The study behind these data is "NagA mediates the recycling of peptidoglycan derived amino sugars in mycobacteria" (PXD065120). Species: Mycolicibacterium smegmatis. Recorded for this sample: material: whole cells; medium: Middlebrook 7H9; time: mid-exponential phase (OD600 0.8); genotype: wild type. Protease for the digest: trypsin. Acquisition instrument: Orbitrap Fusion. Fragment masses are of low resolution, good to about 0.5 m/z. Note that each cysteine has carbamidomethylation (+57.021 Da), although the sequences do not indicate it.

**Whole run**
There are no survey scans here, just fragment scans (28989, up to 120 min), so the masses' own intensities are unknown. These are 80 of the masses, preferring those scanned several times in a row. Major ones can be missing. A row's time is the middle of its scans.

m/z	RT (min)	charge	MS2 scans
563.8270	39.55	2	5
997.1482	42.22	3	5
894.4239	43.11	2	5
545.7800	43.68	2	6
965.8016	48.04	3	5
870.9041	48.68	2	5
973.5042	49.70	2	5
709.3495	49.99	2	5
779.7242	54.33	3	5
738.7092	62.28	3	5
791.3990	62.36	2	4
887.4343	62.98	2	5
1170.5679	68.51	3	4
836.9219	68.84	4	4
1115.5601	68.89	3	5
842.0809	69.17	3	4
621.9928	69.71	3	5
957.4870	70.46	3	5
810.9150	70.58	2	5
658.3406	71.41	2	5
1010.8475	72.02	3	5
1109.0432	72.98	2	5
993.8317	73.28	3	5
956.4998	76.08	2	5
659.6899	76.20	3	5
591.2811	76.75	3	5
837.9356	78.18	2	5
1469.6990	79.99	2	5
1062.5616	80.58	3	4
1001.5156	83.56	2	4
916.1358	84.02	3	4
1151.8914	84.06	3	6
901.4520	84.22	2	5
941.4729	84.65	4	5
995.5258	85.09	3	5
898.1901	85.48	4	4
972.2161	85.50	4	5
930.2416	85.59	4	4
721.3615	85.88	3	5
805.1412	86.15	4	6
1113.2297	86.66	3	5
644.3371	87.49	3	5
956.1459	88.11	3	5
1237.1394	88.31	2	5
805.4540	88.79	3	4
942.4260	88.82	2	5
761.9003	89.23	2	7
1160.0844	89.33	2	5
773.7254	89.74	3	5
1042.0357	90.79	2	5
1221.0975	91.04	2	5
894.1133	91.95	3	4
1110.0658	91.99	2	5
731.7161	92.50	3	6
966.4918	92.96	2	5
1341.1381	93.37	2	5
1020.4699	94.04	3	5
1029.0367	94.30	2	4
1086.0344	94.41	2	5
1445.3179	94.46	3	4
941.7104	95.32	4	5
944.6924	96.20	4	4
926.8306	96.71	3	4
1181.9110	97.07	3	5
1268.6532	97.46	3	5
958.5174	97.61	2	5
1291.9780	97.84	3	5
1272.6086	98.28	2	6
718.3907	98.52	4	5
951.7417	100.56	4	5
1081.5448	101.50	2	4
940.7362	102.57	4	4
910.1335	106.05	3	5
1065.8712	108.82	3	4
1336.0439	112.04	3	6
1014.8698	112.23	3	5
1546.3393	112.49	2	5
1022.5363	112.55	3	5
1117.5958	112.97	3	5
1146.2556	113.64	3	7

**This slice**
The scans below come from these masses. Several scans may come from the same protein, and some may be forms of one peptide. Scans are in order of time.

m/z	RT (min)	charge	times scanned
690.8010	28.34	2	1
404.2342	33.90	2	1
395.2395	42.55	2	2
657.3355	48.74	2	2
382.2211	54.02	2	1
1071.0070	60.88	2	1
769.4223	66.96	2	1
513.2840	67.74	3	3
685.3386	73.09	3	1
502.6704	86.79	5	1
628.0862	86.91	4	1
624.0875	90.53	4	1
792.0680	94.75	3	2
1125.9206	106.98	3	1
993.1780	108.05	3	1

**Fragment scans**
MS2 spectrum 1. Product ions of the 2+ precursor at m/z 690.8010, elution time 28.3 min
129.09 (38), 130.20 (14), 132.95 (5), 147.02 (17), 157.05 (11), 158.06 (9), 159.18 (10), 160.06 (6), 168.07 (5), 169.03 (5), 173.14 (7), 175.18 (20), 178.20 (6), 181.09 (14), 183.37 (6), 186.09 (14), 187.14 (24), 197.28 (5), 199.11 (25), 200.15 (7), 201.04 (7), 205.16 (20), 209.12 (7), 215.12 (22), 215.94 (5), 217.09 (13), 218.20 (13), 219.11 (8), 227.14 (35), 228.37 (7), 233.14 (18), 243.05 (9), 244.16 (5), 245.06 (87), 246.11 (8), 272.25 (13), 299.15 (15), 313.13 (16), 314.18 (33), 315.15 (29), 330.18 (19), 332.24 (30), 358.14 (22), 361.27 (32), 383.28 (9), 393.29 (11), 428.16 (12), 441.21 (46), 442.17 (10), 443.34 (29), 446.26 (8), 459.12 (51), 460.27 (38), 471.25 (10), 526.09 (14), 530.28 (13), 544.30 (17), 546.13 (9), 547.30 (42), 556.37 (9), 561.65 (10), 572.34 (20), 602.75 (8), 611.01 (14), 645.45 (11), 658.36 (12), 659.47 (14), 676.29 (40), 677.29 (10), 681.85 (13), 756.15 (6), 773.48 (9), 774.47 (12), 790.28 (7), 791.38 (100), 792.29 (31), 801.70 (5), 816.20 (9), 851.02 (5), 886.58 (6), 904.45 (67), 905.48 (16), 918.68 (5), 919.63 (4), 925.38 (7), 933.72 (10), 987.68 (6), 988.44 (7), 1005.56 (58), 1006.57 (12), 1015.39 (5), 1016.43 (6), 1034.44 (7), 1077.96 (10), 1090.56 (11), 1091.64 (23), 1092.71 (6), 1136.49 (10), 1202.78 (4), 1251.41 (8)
Possible identities: {"EDMTLDESQNAK": "99%"}
Assignments: 129.09 is y1-H2O+, 147.02 is y1+, 201.04 is y2-NH3+, 217.09 is a2+, 218.20 is y2+, 227.14 is b2-H2O+, 245.06 is b2+, 314.18 is y3-H2O+, 332.24 is y3+, 358.14 is b3-H2O+, 459.12 is b4-H2O+, 530.28 is y5-NH3+, 547.30 is y5+, 572.34 is b5-H2O+, 658.36 is y6-H2O+, 676.29 is y6+, 677.29 is y6+ 13C, 681.85 is precursor-H2O++, 791.38 is y7+, 792.29 is y7+ 13C, 886.58 is y8-H2O+, 904.45 is y8+, 905.48 is y8+ 13C, 988.44 is y9-NH3+, 1005.56 is y9+, 1006.57 is y9+ 13C, 1136.49 is y10+

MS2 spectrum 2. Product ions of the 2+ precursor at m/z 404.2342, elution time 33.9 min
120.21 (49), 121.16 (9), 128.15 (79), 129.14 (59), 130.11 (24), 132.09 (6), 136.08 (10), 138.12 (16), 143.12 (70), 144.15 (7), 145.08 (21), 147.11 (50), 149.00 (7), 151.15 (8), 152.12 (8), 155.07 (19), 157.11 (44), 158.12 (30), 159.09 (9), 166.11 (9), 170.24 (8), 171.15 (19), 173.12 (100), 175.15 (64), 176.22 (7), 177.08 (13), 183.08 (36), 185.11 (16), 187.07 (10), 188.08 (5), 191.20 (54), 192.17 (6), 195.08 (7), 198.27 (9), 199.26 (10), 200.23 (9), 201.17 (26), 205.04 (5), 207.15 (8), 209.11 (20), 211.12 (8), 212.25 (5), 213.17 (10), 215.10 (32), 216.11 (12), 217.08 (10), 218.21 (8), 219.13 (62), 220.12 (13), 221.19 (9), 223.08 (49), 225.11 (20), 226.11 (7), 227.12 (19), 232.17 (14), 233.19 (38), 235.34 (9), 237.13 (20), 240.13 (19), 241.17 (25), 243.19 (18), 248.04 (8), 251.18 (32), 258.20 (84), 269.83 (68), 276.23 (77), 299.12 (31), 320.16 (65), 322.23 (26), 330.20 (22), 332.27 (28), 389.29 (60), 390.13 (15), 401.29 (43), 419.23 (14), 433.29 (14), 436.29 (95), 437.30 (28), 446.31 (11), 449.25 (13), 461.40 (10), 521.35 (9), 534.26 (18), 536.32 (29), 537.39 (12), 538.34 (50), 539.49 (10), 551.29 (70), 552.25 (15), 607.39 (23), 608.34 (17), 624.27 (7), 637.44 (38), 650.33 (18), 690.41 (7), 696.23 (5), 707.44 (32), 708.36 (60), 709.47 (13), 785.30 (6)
Possible identities: {"VTAFLEK": "99%"}
Assignments: 120.21 is imm F, 147.11 is y1+, 173.12 is a2+, 183.08 is b2-H2O+, 201.17 is b2+, 276.23 is y2+, 389.29 is y3+, 390.13 is y3+ 13C, 419.23 is b4+, 536.32 is y4+, 537.39 is y4+ 13C, 607.39 is y5+, 690.41 is y6-H2O+, 708.36 is y6+, 709.47 is y6+ 13C

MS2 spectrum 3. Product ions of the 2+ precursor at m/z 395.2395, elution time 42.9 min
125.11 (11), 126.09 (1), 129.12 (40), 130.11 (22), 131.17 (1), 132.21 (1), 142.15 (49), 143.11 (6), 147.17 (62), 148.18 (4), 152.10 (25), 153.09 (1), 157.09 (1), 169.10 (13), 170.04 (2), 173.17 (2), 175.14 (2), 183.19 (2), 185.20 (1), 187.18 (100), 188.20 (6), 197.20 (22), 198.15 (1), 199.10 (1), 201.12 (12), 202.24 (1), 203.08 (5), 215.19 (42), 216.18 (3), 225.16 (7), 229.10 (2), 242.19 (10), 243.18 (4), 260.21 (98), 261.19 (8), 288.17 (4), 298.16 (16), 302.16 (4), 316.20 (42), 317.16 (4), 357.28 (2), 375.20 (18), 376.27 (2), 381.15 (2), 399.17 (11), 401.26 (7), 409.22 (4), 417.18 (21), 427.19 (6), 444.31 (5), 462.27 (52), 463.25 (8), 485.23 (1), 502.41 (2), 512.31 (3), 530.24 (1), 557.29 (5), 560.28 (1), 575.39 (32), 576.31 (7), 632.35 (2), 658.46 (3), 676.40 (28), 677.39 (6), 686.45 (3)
Possible identities: {"LTISDLK": "99%"}
Assignments: 129.12 is y1-H2O+, 147.17 is y1+, 187.18 is a2+, 197.20 is b2-H2O+, 215.19 is b2+, 242.19 is y2-H2O+, 260.21 is y2+, 288.17 is y5++, 357.28 is y3-H2O+, 375.20 is y3+, 376.27 is y3+ 13C, 444.31 is y4-H2O+, 462.27 is y4+, 463.25 is y4+ 13C, 512.31 is b5-H2O+, 557.29 is y5-H2O+, 575.39 is y5+, 576.31 is y5+ 13C, 658.46 is y6-H2O+, 676.40 is y6+, 677.39 is y6+ 13C

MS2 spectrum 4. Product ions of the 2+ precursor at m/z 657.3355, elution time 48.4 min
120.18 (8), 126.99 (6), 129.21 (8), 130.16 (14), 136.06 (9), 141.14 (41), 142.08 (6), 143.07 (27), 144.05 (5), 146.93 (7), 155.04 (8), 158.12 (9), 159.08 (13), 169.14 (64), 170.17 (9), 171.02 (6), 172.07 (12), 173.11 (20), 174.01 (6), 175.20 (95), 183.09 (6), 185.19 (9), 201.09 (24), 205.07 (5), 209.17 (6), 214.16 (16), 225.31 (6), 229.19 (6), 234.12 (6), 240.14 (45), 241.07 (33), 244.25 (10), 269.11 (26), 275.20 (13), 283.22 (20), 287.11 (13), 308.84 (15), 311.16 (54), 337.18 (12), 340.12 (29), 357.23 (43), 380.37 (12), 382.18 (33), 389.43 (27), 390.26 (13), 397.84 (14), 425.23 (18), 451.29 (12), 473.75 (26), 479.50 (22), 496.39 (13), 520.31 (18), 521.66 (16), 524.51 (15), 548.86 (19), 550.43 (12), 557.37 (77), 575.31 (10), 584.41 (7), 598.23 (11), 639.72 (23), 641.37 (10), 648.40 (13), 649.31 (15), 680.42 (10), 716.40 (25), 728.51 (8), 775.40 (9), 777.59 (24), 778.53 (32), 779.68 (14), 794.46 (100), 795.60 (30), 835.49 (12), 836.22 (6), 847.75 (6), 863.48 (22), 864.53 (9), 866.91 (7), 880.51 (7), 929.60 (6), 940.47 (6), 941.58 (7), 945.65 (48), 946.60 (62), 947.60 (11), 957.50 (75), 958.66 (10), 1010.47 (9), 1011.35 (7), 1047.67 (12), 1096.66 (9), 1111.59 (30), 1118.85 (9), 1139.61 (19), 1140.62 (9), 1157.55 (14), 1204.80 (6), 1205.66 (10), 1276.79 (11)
Possible identities: {"AERYPVFFER": "99%"}
Assignments: 120.18 is imm F, 136.06 is imm Y, 158.12 is y1-NH3+, 173.11 is a2+, 175.20 is y1+, 183.09 is b2-H2O+, 201.09 is b2+, 287.11 is y2-NH3+, 340.12 is b3-NH3+, 357.23 is b3+, 397.84 is y6++, 451.29 is y3+, 479.50 is y7++, 520.31 is b4+, 557.37 is y8++, 598.23 is y4+, 648.40 is precursor-H2O++, 716.40 is b6+, 794.46 is y6+, 795.60 is y6+ 13C, 835.49 is a7+, 863.48 is b7+, 864.53 is b7+ 13C, 940.47 is y7-NH3+, 957.50 is y7+, 958.66 is y7+ 13C, 1010.47 is b8+, 1011.35 is b8+ 13C, 1139.61 is b9+, 1140.62 is b9+ 13C

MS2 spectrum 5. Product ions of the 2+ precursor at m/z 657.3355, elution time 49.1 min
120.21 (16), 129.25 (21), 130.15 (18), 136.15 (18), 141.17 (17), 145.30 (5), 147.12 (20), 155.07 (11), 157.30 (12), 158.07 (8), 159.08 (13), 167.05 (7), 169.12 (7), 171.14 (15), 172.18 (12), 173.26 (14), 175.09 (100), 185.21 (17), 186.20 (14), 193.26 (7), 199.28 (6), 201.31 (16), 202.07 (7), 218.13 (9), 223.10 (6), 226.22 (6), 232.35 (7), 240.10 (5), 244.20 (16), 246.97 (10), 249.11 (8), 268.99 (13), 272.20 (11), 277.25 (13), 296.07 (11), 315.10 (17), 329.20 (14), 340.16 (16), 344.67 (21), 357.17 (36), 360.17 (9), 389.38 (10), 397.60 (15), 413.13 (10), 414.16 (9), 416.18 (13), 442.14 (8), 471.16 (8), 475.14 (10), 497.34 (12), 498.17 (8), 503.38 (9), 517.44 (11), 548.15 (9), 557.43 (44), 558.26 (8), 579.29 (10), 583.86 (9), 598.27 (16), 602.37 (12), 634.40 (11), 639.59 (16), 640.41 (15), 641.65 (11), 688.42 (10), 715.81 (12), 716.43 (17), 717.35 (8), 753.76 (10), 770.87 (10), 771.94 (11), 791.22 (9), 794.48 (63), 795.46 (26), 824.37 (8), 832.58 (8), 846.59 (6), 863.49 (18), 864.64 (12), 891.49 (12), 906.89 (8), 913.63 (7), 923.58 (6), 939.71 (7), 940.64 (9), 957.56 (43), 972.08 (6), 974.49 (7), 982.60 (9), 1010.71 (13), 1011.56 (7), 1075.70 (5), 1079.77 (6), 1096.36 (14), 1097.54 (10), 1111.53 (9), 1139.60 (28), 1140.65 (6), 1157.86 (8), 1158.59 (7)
Same precursor as scan 4. The peaks in common include that scan's b6+, b7+, b9+, y1+, y4+, y6+, y7+ and y8++.
Possible identities: {"AERYPVFFER": "99%"}
Assignments: 120.21 is imm F, 136.15 is imm Y, 175.09 is y1+, 329.20 is a3+, 340.16 is b3-NH3+, 357.17 is b3+, 557.43 is y8++, 598.27 is y4+, 716.43 is b6+, 717.35 is b6+ 13C, 794.48 is y6+, 795.46 is y6+ 13C, 846.59 is b7-NH3+, 863.49 is b7+, 864.64 is b7+ 13C, 957.56 is y7+, 1139.60 is b9+, 1140.65 is b9+ 13C

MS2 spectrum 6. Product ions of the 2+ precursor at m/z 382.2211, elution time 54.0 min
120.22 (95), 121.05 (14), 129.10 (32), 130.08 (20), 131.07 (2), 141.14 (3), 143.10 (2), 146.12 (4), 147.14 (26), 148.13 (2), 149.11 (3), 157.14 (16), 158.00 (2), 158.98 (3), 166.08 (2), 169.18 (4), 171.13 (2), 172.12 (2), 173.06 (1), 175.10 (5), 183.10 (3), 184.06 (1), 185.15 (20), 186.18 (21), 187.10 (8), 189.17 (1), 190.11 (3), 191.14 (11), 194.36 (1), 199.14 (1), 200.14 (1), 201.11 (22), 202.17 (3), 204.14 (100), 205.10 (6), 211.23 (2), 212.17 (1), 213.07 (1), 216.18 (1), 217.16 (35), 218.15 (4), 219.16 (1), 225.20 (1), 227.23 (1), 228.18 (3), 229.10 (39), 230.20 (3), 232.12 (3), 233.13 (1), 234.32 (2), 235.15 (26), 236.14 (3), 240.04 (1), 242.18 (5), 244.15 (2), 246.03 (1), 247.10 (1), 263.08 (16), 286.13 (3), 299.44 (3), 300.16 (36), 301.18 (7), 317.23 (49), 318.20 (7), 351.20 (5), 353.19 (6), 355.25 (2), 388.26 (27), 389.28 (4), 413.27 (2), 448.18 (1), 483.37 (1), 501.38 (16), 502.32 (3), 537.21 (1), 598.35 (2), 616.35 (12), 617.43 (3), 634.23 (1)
Possible identities: {"FDLALGK": "99%"}
Assignments: 129.10 is y1-H2O+, 147.14 is y1+, 186.18 is y2-H2O+, 204.14 is y2+, 235.15 is a2+, 263.08 is b2+, 300.16 is y3-NH3+ or y6-H2O++, 317.23 is y3+, 388.26 is y4+, 389.28 is y4+ 13C, 501.38 is y5+, 502.32 is y5+ 13C, 616.35 is y6+

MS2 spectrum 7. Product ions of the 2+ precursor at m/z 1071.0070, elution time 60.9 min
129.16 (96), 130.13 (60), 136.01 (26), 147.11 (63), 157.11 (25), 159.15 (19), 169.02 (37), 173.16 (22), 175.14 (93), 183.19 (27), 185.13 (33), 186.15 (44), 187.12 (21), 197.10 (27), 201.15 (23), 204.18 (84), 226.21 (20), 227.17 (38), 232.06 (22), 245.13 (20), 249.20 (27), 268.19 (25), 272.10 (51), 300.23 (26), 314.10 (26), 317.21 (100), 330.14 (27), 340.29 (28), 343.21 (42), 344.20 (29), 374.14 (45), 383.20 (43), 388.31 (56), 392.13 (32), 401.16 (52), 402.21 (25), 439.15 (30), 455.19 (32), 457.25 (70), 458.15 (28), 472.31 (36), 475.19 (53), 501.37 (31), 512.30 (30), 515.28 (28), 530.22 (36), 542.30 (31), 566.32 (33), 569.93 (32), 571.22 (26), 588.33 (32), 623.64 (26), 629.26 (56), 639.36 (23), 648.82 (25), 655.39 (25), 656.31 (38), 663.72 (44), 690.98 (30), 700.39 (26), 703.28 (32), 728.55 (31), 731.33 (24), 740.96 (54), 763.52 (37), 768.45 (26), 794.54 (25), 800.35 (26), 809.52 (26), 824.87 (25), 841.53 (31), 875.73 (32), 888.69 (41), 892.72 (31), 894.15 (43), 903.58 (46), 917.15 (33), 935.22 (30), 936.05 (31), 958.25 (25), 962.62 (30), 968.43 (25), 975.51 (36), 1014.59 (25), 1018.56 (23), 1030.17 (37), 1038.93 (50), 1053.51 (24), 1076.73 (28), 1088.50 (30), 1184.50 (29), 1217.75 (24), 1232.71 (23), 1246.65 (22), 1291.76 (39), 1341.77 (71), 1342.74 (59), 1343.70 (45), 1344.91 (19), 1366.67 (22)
Against scan 6, the neutral mass is about 1377.57 Da heavier. Recurring here: that scan's y1+, y2+, y3+, y4+ and y5+.
Possible identities: {"EDM(+15.99)TLDESQNAKFDLALGK": "99%"}
Assignments: 129.16 is y1-H2O+, 147.11 is y1+, 186.15 is y2-H2O+, 204.18 is y2+, 227.17 is b2-H2O+, 245.13 is b2+, 300.23 is y3-NH3+, 317.21 is y3+, 374.14 is b3-H2O+, 388.31 is y4+, 392.13 is b3+, 475.19 is b4-H2O+, 501.37 is y5+, 588.33 is b5-H2O+, 703.28 is b6-H2O+, 763.52 is y7+, 768.45 is y14++, 824.87 is y15++, 875.73 is y16++, 962.62 is y9+, 1076.73 is y10+, 1291.76 is y12+

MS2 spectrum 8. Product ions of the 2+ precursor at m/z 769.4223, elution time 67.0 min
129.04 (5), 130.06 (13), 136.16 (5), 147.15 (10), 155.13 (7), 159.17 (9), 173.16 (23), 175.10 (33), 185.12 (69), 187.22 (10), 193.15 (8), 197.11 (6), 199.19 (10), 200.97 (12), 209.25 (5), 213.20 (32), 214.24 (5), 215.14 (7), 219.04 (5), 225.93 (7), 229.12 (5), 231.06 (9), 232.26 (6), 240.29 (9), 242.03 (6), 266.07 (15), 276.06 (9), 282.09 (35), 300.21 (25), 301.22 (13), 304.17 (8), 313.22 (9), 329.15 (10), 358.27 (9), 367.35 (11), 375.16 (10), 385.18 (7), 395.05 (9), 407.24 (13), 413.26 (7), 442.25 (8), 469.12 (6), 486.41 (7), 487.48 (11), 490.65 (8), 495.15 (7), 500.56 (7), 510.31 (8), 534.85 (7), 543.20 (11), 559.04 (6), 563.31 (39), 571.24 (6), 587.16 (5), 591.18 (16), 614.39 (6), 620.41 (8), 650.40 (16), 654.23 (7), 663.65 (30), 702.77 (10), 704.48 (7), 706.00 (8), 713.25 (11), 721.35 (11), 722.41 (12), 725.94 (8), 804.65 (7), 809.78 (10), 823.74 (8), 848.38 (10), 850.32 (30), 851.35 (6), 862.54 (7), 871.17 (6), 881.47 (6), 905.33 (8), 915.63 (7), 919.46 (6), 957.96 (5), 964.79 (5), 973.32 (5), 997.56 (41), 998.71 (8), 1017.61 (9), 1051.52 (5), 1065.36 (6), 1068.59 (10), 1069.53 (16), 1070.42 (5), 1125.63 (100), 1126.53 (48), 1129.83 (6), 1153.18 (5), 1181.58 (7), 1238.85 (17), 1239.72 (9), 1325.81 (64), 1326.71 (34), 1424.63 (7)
Possible identities: {"IVSIGAFEAFKAER": "99%"}
Assignments: 175.10 is y1+, 185.12 is a2+, 213.20 is b2+, 300.21 is b3+, 304.17 is y2+, 358.27 is y3-NH3+, 375.16 is y3+, 413.26 is b4+, 442.25 is a5+, 534.85 is y9++, 563.31 is y10++, 650.40 is y5+, 663.65 is y12++, 713.25 is y13++, 721.35 is y6+, 850.32 is y7+, 851.35 is y7+ 13C, 997.56 is y8+, 998.71 is y8+ 13C, 1017.61 is b10-H2O+, 1051.52 is y9-NH3+, 1068.59 is y9+, 1125.63 is y10+, 1126.53 is y10+ 13C, 1325.81 is y12+, 1326.71 is y12+ 13C

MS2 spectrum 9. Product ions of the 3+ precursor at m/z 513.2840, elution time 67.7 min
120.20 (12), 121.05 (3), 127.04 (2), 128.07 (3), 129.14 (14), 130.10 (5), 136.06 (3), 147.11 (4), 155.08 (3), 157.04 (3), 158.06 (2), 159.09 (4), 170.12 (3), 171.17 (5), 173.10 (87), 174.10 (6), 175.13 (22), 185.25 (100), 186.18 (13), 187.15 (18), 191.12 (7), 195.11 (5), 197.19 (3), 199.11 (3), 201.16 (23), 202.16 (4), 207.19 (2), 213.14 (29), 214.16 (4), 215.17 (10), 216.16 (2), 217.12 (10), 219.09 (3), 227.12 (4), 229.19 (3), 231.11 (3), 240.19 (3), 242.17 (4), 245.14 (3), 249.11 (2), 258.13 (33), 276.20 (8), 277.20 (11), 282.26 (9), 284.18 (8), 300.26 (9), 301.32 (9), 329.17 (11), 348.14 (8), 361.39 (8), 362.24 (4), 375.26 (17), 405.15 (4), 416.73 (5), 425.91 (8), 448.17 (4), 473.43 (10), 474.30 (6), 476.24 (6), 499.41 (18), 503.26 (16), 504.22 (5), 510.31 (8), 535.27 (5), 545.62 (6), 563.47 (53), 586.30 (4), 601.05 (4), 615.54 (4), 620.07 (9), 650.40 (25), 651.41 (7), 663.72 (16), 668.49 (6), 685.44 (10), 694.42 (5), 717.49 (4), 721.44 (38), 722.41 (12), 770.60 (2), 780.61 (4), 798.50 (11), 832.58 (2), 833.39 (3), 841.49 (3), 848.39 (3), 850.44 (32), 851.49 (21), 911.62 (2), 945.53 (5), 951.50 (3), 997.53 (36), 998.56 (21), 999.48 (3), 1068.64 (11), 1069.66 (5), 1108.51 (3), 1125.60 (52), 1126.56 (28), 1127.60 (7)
Same neutral mass as scan 8, in a different charge state. Recurring here: scan 8's y5+, y6+, y7+, y8+, y9+, y10+, y10++ and y12++.
Possible identities: {"IVSIGAFEAFKAER": "99%"}
Assignments: 120.20 is imm F, 175.13 is y1+, 185.25 is a2+, 213.14 is b2+, 282.26 is b3-H2O+, 300.26 is b3+, 375.26 is y3+, 425.91 is y7++, 499.41 is y8++, 503.26 is y4+, 504.22 is y4+ 13C, 563.47 is y10++, 620.07 is y11++, 650.40 is y5+, 651.41 is y5+ 13C, 663.72 is y12++, 721.44 is y6+, 722.41 is y6+ 13C, 850.44 is y7+, 851.49 is y7+ 13C, 997.53 is y8+, 998.56 is y8+ 13C, 1068.64 is y9+, 1069.66 is y9+ 13C, 1125.60 is y10+, 1126.56 is y10+ 13C

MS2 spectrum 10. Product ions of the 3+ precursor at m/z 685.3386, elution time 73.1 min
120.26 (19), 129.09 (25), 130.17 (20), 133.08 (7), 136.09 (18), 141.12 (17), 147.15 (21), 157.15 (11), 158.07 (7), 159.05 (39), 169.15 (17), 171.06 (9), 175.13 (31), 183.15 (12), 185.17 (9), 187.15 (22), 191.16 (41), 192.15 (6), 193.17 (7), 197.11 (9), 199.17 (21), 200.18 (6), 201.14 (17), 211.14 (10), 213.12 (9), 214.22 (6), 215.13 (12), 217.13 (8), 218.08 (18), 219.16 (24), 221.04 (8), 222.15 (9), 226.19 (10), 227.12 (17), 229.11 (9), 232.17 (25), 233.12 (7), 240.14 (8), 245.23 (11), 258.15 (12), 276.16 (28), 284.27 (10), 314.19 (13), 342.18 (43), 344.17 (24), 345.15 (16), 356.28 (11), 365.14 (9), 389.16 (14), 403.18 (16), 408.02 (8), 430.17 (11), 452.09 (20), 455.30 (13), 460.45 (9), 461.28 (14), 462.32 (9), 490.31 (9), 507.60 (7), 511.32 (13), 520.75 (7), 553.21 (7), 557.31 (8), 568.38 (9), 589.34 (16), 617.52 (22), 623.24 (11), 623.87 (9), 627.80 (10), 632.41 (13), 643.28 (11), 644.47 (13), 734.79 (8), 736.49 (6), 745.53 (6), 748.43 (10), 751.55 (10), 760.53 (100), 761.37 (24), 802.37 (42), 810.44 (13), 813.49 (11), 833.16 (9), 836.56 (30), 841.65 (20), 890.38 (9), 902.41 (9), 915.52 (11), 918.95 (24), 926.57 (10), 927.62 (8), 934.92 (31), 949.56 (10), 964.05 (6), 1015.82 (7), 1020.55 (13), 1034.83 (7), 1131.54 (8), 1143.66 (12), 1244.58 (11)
Possible identities: {"AFGCVPTDADGRVTAFLEK": "99%"}
Assignments: 129.09 is y1-H2O+, 147.15 is y1+, 191.16 is a2+, 201.14 is b2-H2O+, 219.16 is b2+, 258.15 is b3-H2O+ or y2-H2O+, 276.16 is y2+ or b3+, 389.16 is y3+, 460.45 is b9++, 507.60 is y14+++, 568.38 is y10++, 589.34 is y5-H2O+, 632.41 is b6+, 760.53 is y14++, 918.95 is y17++, 1020.55 is y9+

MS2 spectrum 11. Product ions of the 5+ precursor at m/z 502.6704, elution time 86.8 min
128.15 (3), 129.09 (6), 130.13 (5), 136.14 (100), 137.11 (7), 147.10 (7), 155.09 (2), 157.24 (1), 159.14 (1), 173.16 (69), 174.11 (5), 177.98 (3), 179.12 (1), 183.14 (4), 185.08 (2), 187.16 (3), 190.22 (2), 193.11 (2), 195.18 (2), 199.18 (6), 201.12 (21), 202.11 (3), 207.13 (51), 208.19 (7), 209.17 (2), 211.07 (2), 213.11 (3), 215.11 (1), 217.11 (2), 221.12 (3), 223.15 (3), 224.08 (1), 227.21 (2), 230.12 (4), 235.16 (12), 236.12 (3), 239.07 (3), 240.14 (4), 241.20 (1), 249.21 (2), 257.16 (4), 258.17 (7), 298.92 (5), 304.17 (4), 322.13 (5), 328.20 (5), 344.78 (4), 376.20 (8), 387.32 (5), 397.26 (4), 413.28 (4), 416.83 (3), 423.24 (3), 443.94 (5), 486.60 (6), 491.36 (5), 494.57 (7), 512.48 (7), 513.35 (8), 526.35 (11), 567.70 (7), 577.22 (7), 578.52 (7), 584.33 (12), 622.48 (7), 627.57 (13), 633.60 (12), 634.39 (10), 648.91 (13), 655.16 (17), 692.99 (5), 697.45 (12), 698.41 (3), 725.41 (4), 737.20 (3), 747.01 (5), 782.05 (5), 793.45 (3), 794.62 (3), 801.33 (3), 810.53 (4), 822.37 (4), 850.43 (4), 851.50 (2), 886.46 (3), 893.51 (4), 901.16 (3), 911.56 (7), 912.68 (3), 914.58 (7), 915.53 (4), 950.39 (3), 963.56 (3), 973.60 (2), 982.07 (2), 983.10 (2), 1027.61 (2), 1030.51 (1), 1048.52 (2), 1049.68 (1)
Possible identities: {"AYSILPDDGRM(+15.99)LLHTILAHTQK": "99%"}
Assignments: 136.14 is imm Y, 147.10 is y1+, 207.13 is a2+, 235.16 is b2+, 258.17 is y2-NH3+, 304.17 is b3-H2O+, 322.13 is b3+, 376.20 is y3+, 513.35 is y4+, 584.33 is y5+, 648.91 is y17-H2O+++, 655.16 is y17+++, 697.45 is y6+, 698.41 is y6+ 13C, 793.45 is y7-NH3+, 810.53 is y7+, 850.43 is b15++, 893.51 is y8-H2O+, 911.56 is y8+, 912.68 is y8+ 13C, 963.56 is b17++

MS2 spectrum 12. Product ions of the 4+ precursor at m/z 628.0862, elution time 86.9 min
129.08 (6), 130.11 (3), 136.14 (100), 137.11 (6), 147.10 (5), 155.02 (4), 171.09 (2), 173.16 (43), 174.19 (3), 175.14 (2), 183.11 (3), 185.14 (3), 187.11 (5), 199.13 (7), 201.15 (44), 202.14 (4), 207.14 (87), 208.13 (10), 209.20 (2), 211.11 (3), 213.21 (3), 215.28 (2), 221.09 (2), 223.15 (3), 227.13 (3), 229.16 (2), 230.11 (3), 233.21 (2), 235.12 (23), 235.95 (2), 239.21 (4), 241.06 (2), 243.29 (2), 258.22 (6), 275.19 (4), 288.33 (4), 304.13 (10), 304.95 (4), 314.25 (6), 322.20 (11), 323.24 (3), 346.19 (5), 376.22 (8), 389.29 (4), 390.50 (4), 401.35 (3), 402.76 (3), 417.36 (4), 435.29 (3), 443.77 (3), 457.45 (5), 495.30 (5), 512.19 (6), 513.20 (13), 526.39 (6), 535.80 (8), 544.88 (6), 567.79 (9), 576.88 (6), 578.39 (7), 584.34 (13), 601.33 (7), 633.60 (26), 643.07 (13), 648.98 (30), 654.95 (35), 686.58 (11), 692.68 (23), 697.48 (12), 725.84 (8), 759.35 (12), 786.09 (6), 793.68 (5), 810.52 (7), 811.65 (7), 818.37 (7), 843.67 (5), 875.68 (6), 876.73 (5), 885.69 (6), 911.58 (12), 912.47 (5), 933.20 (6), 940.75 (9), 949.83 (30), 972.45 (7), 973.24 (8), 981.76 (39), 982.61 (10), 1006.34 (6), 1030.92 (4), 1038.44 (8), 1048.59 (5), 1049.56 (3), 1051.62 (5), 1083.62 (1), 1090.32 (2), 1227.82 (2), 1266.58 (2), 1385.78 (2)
Same neutral mass as scan 11, at another charge and at about the same time. Recurring here: scan 11's y1+, y3+, y4+, y5+, y6+, y7+, y8+ and y17+++.
Possible identities: {"AYSILPDDGRM(+15.99)LLHTILAHTQK": "99%"}
Assignments: 136.14 is imm Y, 147.10 is y1+, 207.14 is a2+, 235.12 is b2+, 258.22 is y2-NH3+, 275.19 is y2+, 304.13 is b3-H2O+, 322.20 is b3+, 376.22 is y3+, 435.29 is b4+, 495.30 is y4-H2O+, 513.20 is y4+, 584.34 is y5+, 643.07 is b17+++, 654.95 is y17+++, 686.58 is y18-H2O+++, 692.68 is y18+++, 697.48 is y6+, 759.35 is y20+++, 810.52 is y7+, 911.58 is y8+, 912.47 is y8+ 13C, 933.20 is y16++, 981.76 is y17++, 1048.59 is y9+, 1049.56 is y9+ 13C

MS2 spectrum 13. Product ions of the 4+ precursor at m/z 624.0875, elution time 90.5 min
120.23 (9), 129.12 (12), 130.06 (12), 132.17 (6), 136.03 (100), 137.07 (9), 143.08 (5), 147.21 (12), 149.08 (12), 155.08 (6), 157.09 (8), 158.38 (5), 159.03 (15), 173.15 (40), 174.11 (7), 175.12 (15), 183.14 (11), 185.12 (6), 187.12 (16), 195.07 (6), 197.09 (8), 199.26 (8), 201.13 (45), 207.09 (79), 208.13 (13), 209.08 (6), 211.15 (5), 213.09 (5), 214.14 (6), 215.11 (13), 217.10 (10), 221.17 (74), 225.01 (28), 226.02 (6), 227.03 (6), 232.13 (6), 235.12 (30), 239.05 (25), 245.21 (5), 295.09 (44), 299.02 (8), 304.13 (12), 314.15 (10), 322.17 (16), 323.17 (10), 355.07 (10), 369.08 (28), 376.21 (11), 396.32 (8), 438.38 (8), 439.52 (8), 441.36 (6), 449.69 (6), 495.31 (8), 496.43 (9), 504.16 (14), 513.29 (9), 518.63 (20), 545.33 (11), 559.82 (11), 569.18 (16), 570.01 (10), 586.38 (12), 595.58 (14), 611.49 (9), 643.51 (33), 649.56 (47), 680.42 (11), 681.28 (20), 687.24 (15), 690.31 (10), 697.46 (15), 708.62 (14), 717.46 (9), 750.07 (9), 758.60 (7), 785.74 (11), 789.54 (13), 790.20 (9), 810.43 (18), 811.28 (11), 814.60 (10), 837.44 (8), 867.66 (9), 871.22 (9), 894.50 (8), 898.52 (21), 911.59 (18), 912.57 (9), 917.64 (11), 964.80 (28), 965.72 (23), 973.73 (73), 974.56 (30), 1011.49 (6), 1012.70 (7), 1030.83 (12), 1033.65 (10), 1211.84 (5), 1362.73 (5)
Compared with scan 11, the neutral mass is about 15.99 Da lighter. Shared peaks include scan 11's b2+, b3+, y1+, y3+, y4+, y6+, y7+ and y8+. Shifted by that mass, divided by the ion's charge: scan 11's y17+++ to 649.56.
Possible identities: {"AYSILPDDGRMLLHTILAHTQK": "99%"}
Assignments: 129.12 is y1-H2O+, 136.03 is imm Y, 147.21 is y1+, 207.09 is a2+, 217.10 is b2-H2O+, 235.12 is b2+, 304.13 is b3-H2O+, 322.17 is b3+, 376.21 is y3+, 495.31 is y4-H2O+, 513.29 is y4+, 649.56 is y17+++, 680.42 is y6-NH3+, 687.24 is y18+++, 697.46 is y6+, 810.43 is y7+, 811.28 is y7+ 13C, 867.66 is y15++, 894.50 is y8-NH3+, 911.59 is y8+, 912.57 is y8+ 13C, 973.73 is y17++, 1211.84 is y21++

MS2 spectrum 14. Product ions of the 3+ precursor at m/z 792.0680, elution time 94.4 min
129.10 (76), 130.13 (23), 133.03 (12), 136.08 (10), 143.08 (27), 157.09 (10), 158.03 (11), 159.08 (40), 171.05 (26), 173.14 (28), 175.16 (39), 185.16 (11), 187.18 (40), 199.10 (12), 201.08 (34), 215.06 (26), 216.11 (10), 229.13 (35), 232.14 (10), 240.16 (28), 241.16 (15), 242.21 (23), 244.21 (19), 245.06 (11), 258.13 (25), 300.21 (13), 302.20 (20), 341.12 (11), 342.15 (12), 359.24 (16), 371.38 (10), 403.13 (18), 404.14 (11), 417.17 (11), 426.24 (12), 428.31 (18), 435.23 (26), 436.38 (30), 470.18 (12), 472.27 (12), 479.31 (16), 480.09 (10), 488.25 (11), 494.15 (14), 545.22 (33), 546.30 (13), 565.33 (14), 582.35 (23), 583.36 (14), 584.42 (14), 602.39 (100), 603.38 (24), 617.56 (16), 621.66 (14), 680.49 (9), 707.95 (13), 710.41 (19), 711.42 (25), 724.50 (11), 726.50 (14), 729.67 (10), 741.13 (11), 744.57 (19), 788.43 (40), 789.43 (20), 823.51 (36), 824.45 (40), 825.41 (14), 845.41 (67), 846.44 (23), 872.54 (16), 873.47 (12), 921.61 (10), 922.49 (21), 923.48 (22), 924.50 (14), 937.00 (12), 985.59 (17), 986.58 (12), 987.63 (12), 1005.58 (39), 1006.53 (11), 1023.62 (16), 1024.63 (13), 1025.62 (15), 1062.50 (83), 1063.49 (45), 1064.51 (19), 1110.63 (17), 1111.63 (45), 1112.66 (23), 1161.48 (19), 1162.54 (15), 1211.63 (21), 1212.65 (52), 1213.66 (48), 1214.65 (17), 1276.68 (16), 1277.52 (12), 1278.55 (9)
Possible identities: {"LDLKPGM(+15.99)TLLDVGCGWGGALER": "99%"}
Assignments: 157.09 is y1-H2O+, 159.08 is imm W, 175.16 is y1+, 201.08 is a2+, 229.13 is b2+, 342.15 is b3+, 417.17 is y3+, 488.25 is y4+, 545.22 is y5+, 546.30 is y5+ 13C, 602.39 is y6+, 603.38 is y6+ 13C, 788.43 is y7+, 789.43 is y7+ 13C, 845.41 is y8+, 846.44 is y8+ 13C, 872.54 is b8+, 985.59 is b9+, 986.58 is b9+ 13C, 1005.58 is y9+, 1006.53 is y9+ 13C, 1062.50 is y10+, 1063.49 is y10+ 13C, 1161.48 is y11+, 1162.54 is y11+ 13C, 1276.68 is y12+, 1277.52 is y12+ 13C

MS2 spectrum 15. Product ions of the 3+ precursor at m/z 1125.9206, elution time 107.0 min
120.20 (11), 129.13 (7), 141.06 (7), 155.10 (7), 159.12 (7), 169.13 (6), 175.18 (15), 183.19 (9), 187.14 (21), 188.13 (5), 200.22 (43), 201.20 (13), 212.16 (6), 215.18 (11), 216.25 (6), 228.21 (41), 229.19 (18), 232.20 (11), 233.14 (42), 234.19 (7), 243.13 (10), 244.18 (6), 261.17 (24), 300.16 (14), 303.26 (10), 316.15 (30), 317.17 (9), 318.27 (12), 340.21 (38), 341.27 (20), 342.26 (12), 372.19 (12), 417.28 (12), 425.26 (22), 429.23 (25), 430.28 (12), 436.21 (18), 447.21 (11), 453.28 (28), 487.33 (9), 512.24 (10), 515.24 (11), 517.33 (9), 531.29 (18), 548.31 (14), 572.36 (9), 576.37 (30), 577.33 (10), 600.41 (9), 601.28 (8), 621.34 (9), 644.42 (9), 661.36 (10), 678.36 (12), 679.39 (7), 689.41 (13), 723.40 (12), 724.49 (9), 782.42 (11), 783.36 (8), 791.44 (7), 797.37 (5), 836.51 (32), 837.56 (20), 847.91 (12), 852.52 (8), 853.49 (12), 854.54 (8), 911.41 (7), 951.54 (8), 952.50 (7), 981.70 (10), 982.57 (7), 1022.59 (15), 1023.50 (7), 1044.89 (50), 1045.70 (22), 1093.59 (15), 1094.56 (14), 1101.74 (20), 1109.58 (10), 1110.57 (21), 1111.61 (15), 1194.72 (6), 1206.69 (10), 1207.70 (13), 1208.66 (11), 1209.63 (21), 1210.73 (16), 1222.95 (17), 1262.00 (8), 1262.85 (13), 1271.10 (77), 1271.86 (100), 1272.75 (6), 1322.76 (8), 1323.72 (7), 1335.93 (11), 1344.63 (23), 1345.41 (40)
Possible identities: {"FIGEEIFPGGQLPAVEDIEKLAADSGFKLER": "98%"}
Assignments: 120.20 is imm F, 175.18 is y1+, 233.14 is a2+, 243.13 is b2-H2O+, 261.17 is b2+, 300.16 is b3-H2O+, 318.27 is b3+, 417.28 is y3+, 429.23 is b4-H2O+, 447.21 is b4+, 576.37 is b5+, 577.33 is b5+ 13C, 689.41 is b6+, 836.51 is y7+ or b7+, 911.41 is y16++, 951.54 is y8+, 1022.59 is y9+, 1023.50 is y9+ 13C, 1044.89 is y19++, 1093.59 is y10+, 1206.69 is y11+, 1271.10 is y24++ or b24++, 1344.63 is y25++

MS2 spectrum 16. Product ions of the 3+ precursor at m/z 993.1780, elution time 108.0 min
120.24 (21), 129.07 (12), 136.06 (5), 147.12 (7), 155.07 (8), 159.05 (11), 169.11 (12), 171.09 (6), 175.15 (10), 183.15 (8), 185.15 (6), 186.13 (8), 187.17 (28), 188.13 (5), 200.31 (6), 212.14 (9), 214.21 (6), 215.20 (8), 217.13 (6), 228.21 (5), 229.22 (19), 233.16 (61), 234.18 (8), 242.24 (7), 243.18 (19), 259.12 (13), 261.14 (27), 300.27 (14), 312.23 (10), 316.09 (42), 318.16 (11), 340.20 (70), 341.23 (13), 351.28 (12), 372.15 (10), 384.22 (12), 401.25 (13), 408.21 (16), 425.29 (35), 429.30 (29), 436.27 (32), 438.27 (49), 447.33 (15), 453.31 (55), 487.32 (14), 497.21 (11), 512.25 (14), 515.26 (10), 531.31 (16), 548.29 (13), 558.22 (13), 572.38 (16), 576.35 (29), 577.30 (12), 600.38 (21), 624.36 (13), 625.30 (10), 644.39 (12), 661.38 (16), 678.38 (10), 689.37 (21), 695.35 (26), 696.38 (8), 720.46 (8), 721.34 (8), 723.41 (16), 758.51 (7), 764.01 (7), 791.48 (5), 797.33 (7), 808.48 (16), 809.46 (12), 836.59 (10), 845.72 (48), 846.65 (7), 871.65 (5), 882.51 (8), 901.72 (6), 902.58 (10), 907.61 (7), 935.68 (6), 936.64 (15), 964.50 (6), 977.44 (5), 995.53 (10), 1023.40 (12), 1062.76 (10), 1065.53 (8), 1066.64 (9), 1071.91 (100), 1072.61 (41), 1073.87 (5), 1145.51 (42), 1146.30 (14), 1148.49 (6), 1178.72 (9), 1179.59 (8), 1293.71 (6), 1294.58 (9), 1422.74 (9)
Relative to scan 15, the neutral mass is about 398.23 Da lighter. Recurring here: scan 15's b2+, b3+, b4+, b5+ and b6+. Moved by the same mass, divided by the ion's charge: scan 15's y9+ to 624.36 (y6+ here), y10+ to 695.35 (y7+ here), y11+ to 808.48 (y8+ here), y19++ to 845.72 (y16++ here), y25++ to 1145.51 (y22++ here).
Possible identities: {"FIGEEIFPGGQLPAVEDIEKLAADSGFK": "99%"}
Assignments: 147.12 is y1+, 233.16 is a2+, 243.18 is b2-H2O+, 261.14 is b2+, 300.27 is b3-H2O+, 318.16 is b3+, 351.28 is y3+, 429.30 is b4-H2O+, 438.27 is y4+, 447.33 is b4+, 548.29 is a5+, 576.35 is b5+, 577.30 is b5+ 13C, 624.36 is y6+, 661.38 is a6+, 678.38 is y7-NH3+, 689.37 is b6+, 695.35 is y7+, 696.38 is y7+ 13C, 791.48 is y8-NH3+, 808.48 is y8+, 836.59 is b7+ or y16-H2O++, 845.72 is y16++, 936.64 is y9+, 1023.40 is y20++, 1062.76 is y21-H2O++, 1065.53 is y10+, 1071.91 is y21++, 1145.51 is y22++, 1178.72 is y11+, 1179.59 is y11+ 13C, 1293.71 is y12+, 1422.74 is y13+

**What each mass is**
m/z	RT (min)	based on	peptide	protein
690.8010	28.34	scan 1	EDMTLDESQNAK	Methoxy mycolic acid synthase 1 (A0QQX8)
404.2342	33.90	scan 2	VTAFLEK	mpg1
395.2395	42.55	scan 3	LTISDLK	Methoxy mycolic acid synthase 1 (A0QQX8)
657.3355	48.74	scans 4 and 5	AERYPVFFER	Methoxy mycolic acid synthase 1 (A0QQX8)
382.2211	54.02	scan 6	FDLALGK	Methoxy mycolic acid synthase 1 (A0QQX8)
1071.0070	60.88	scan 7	EDM(+15.99)TLDESQNAKFDLALGK	Methoxy mycolic acid synthase 1 (A0QQX8)
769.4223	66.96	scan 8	IVSIGAFEAFKAER	Methoxy mycolic acid synthase 1 (A0QQX8)
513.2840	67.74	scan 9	IVSIGAFEAFKAER	Methoxy mycolic acid synthase 1 (A0QQX8)
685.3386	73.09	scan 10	AFGCVPTDADGRVTAFLEK	mpg1
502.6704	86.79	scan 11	AYSILPDDGRM(+15.99)LLHTILAHTQK	Methoxy mycolic acid synthase 1 (A0QQX8)
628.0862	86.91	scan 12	AYSILPDDGRM(+15.99)LLHTILAHTQK	Methoxy mycolic acid synthase 1 (A0QQX8)
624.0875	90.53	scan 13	AYSILPDDGRMLLHTILAHTQK	Methoxy mycolic acid synthase 1 (A0QQX8)
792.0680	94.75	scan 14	LDLKPGM(+15.99)TLLDVGCGWGGALER	Methoxy mycolic acid synthase 1 (A0QQX8)
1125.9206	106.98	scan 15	FIGEEIFPGGQLPAVEDIEKLAADSGFKLER	Methoxy mycolic acid synthase 1 (A0QQX8)
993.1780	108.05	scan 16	FIGEEIFPGGQLPAVEDIEKLAADSGFK	Methoxy mycolic acid synthase 1 (A0QQX8)

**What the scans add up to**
- Scans 1, 3, 4, 5, 6, 7, 8, 9, 11, 12, 13, 14, 15 and 16: 10 peptides of Methoxy mycolic acid synthase 1 (MSMEG_0913, A0QQX8). These scans cover residues 44-84, 136-178, 187-193 and 197-227 of its 290 residues.
- Scans 2 and 10: 2 peptides of Nucleotidyl transferase (mpg1, I7G505). These scans cover residues 160-178 of its 373 residues.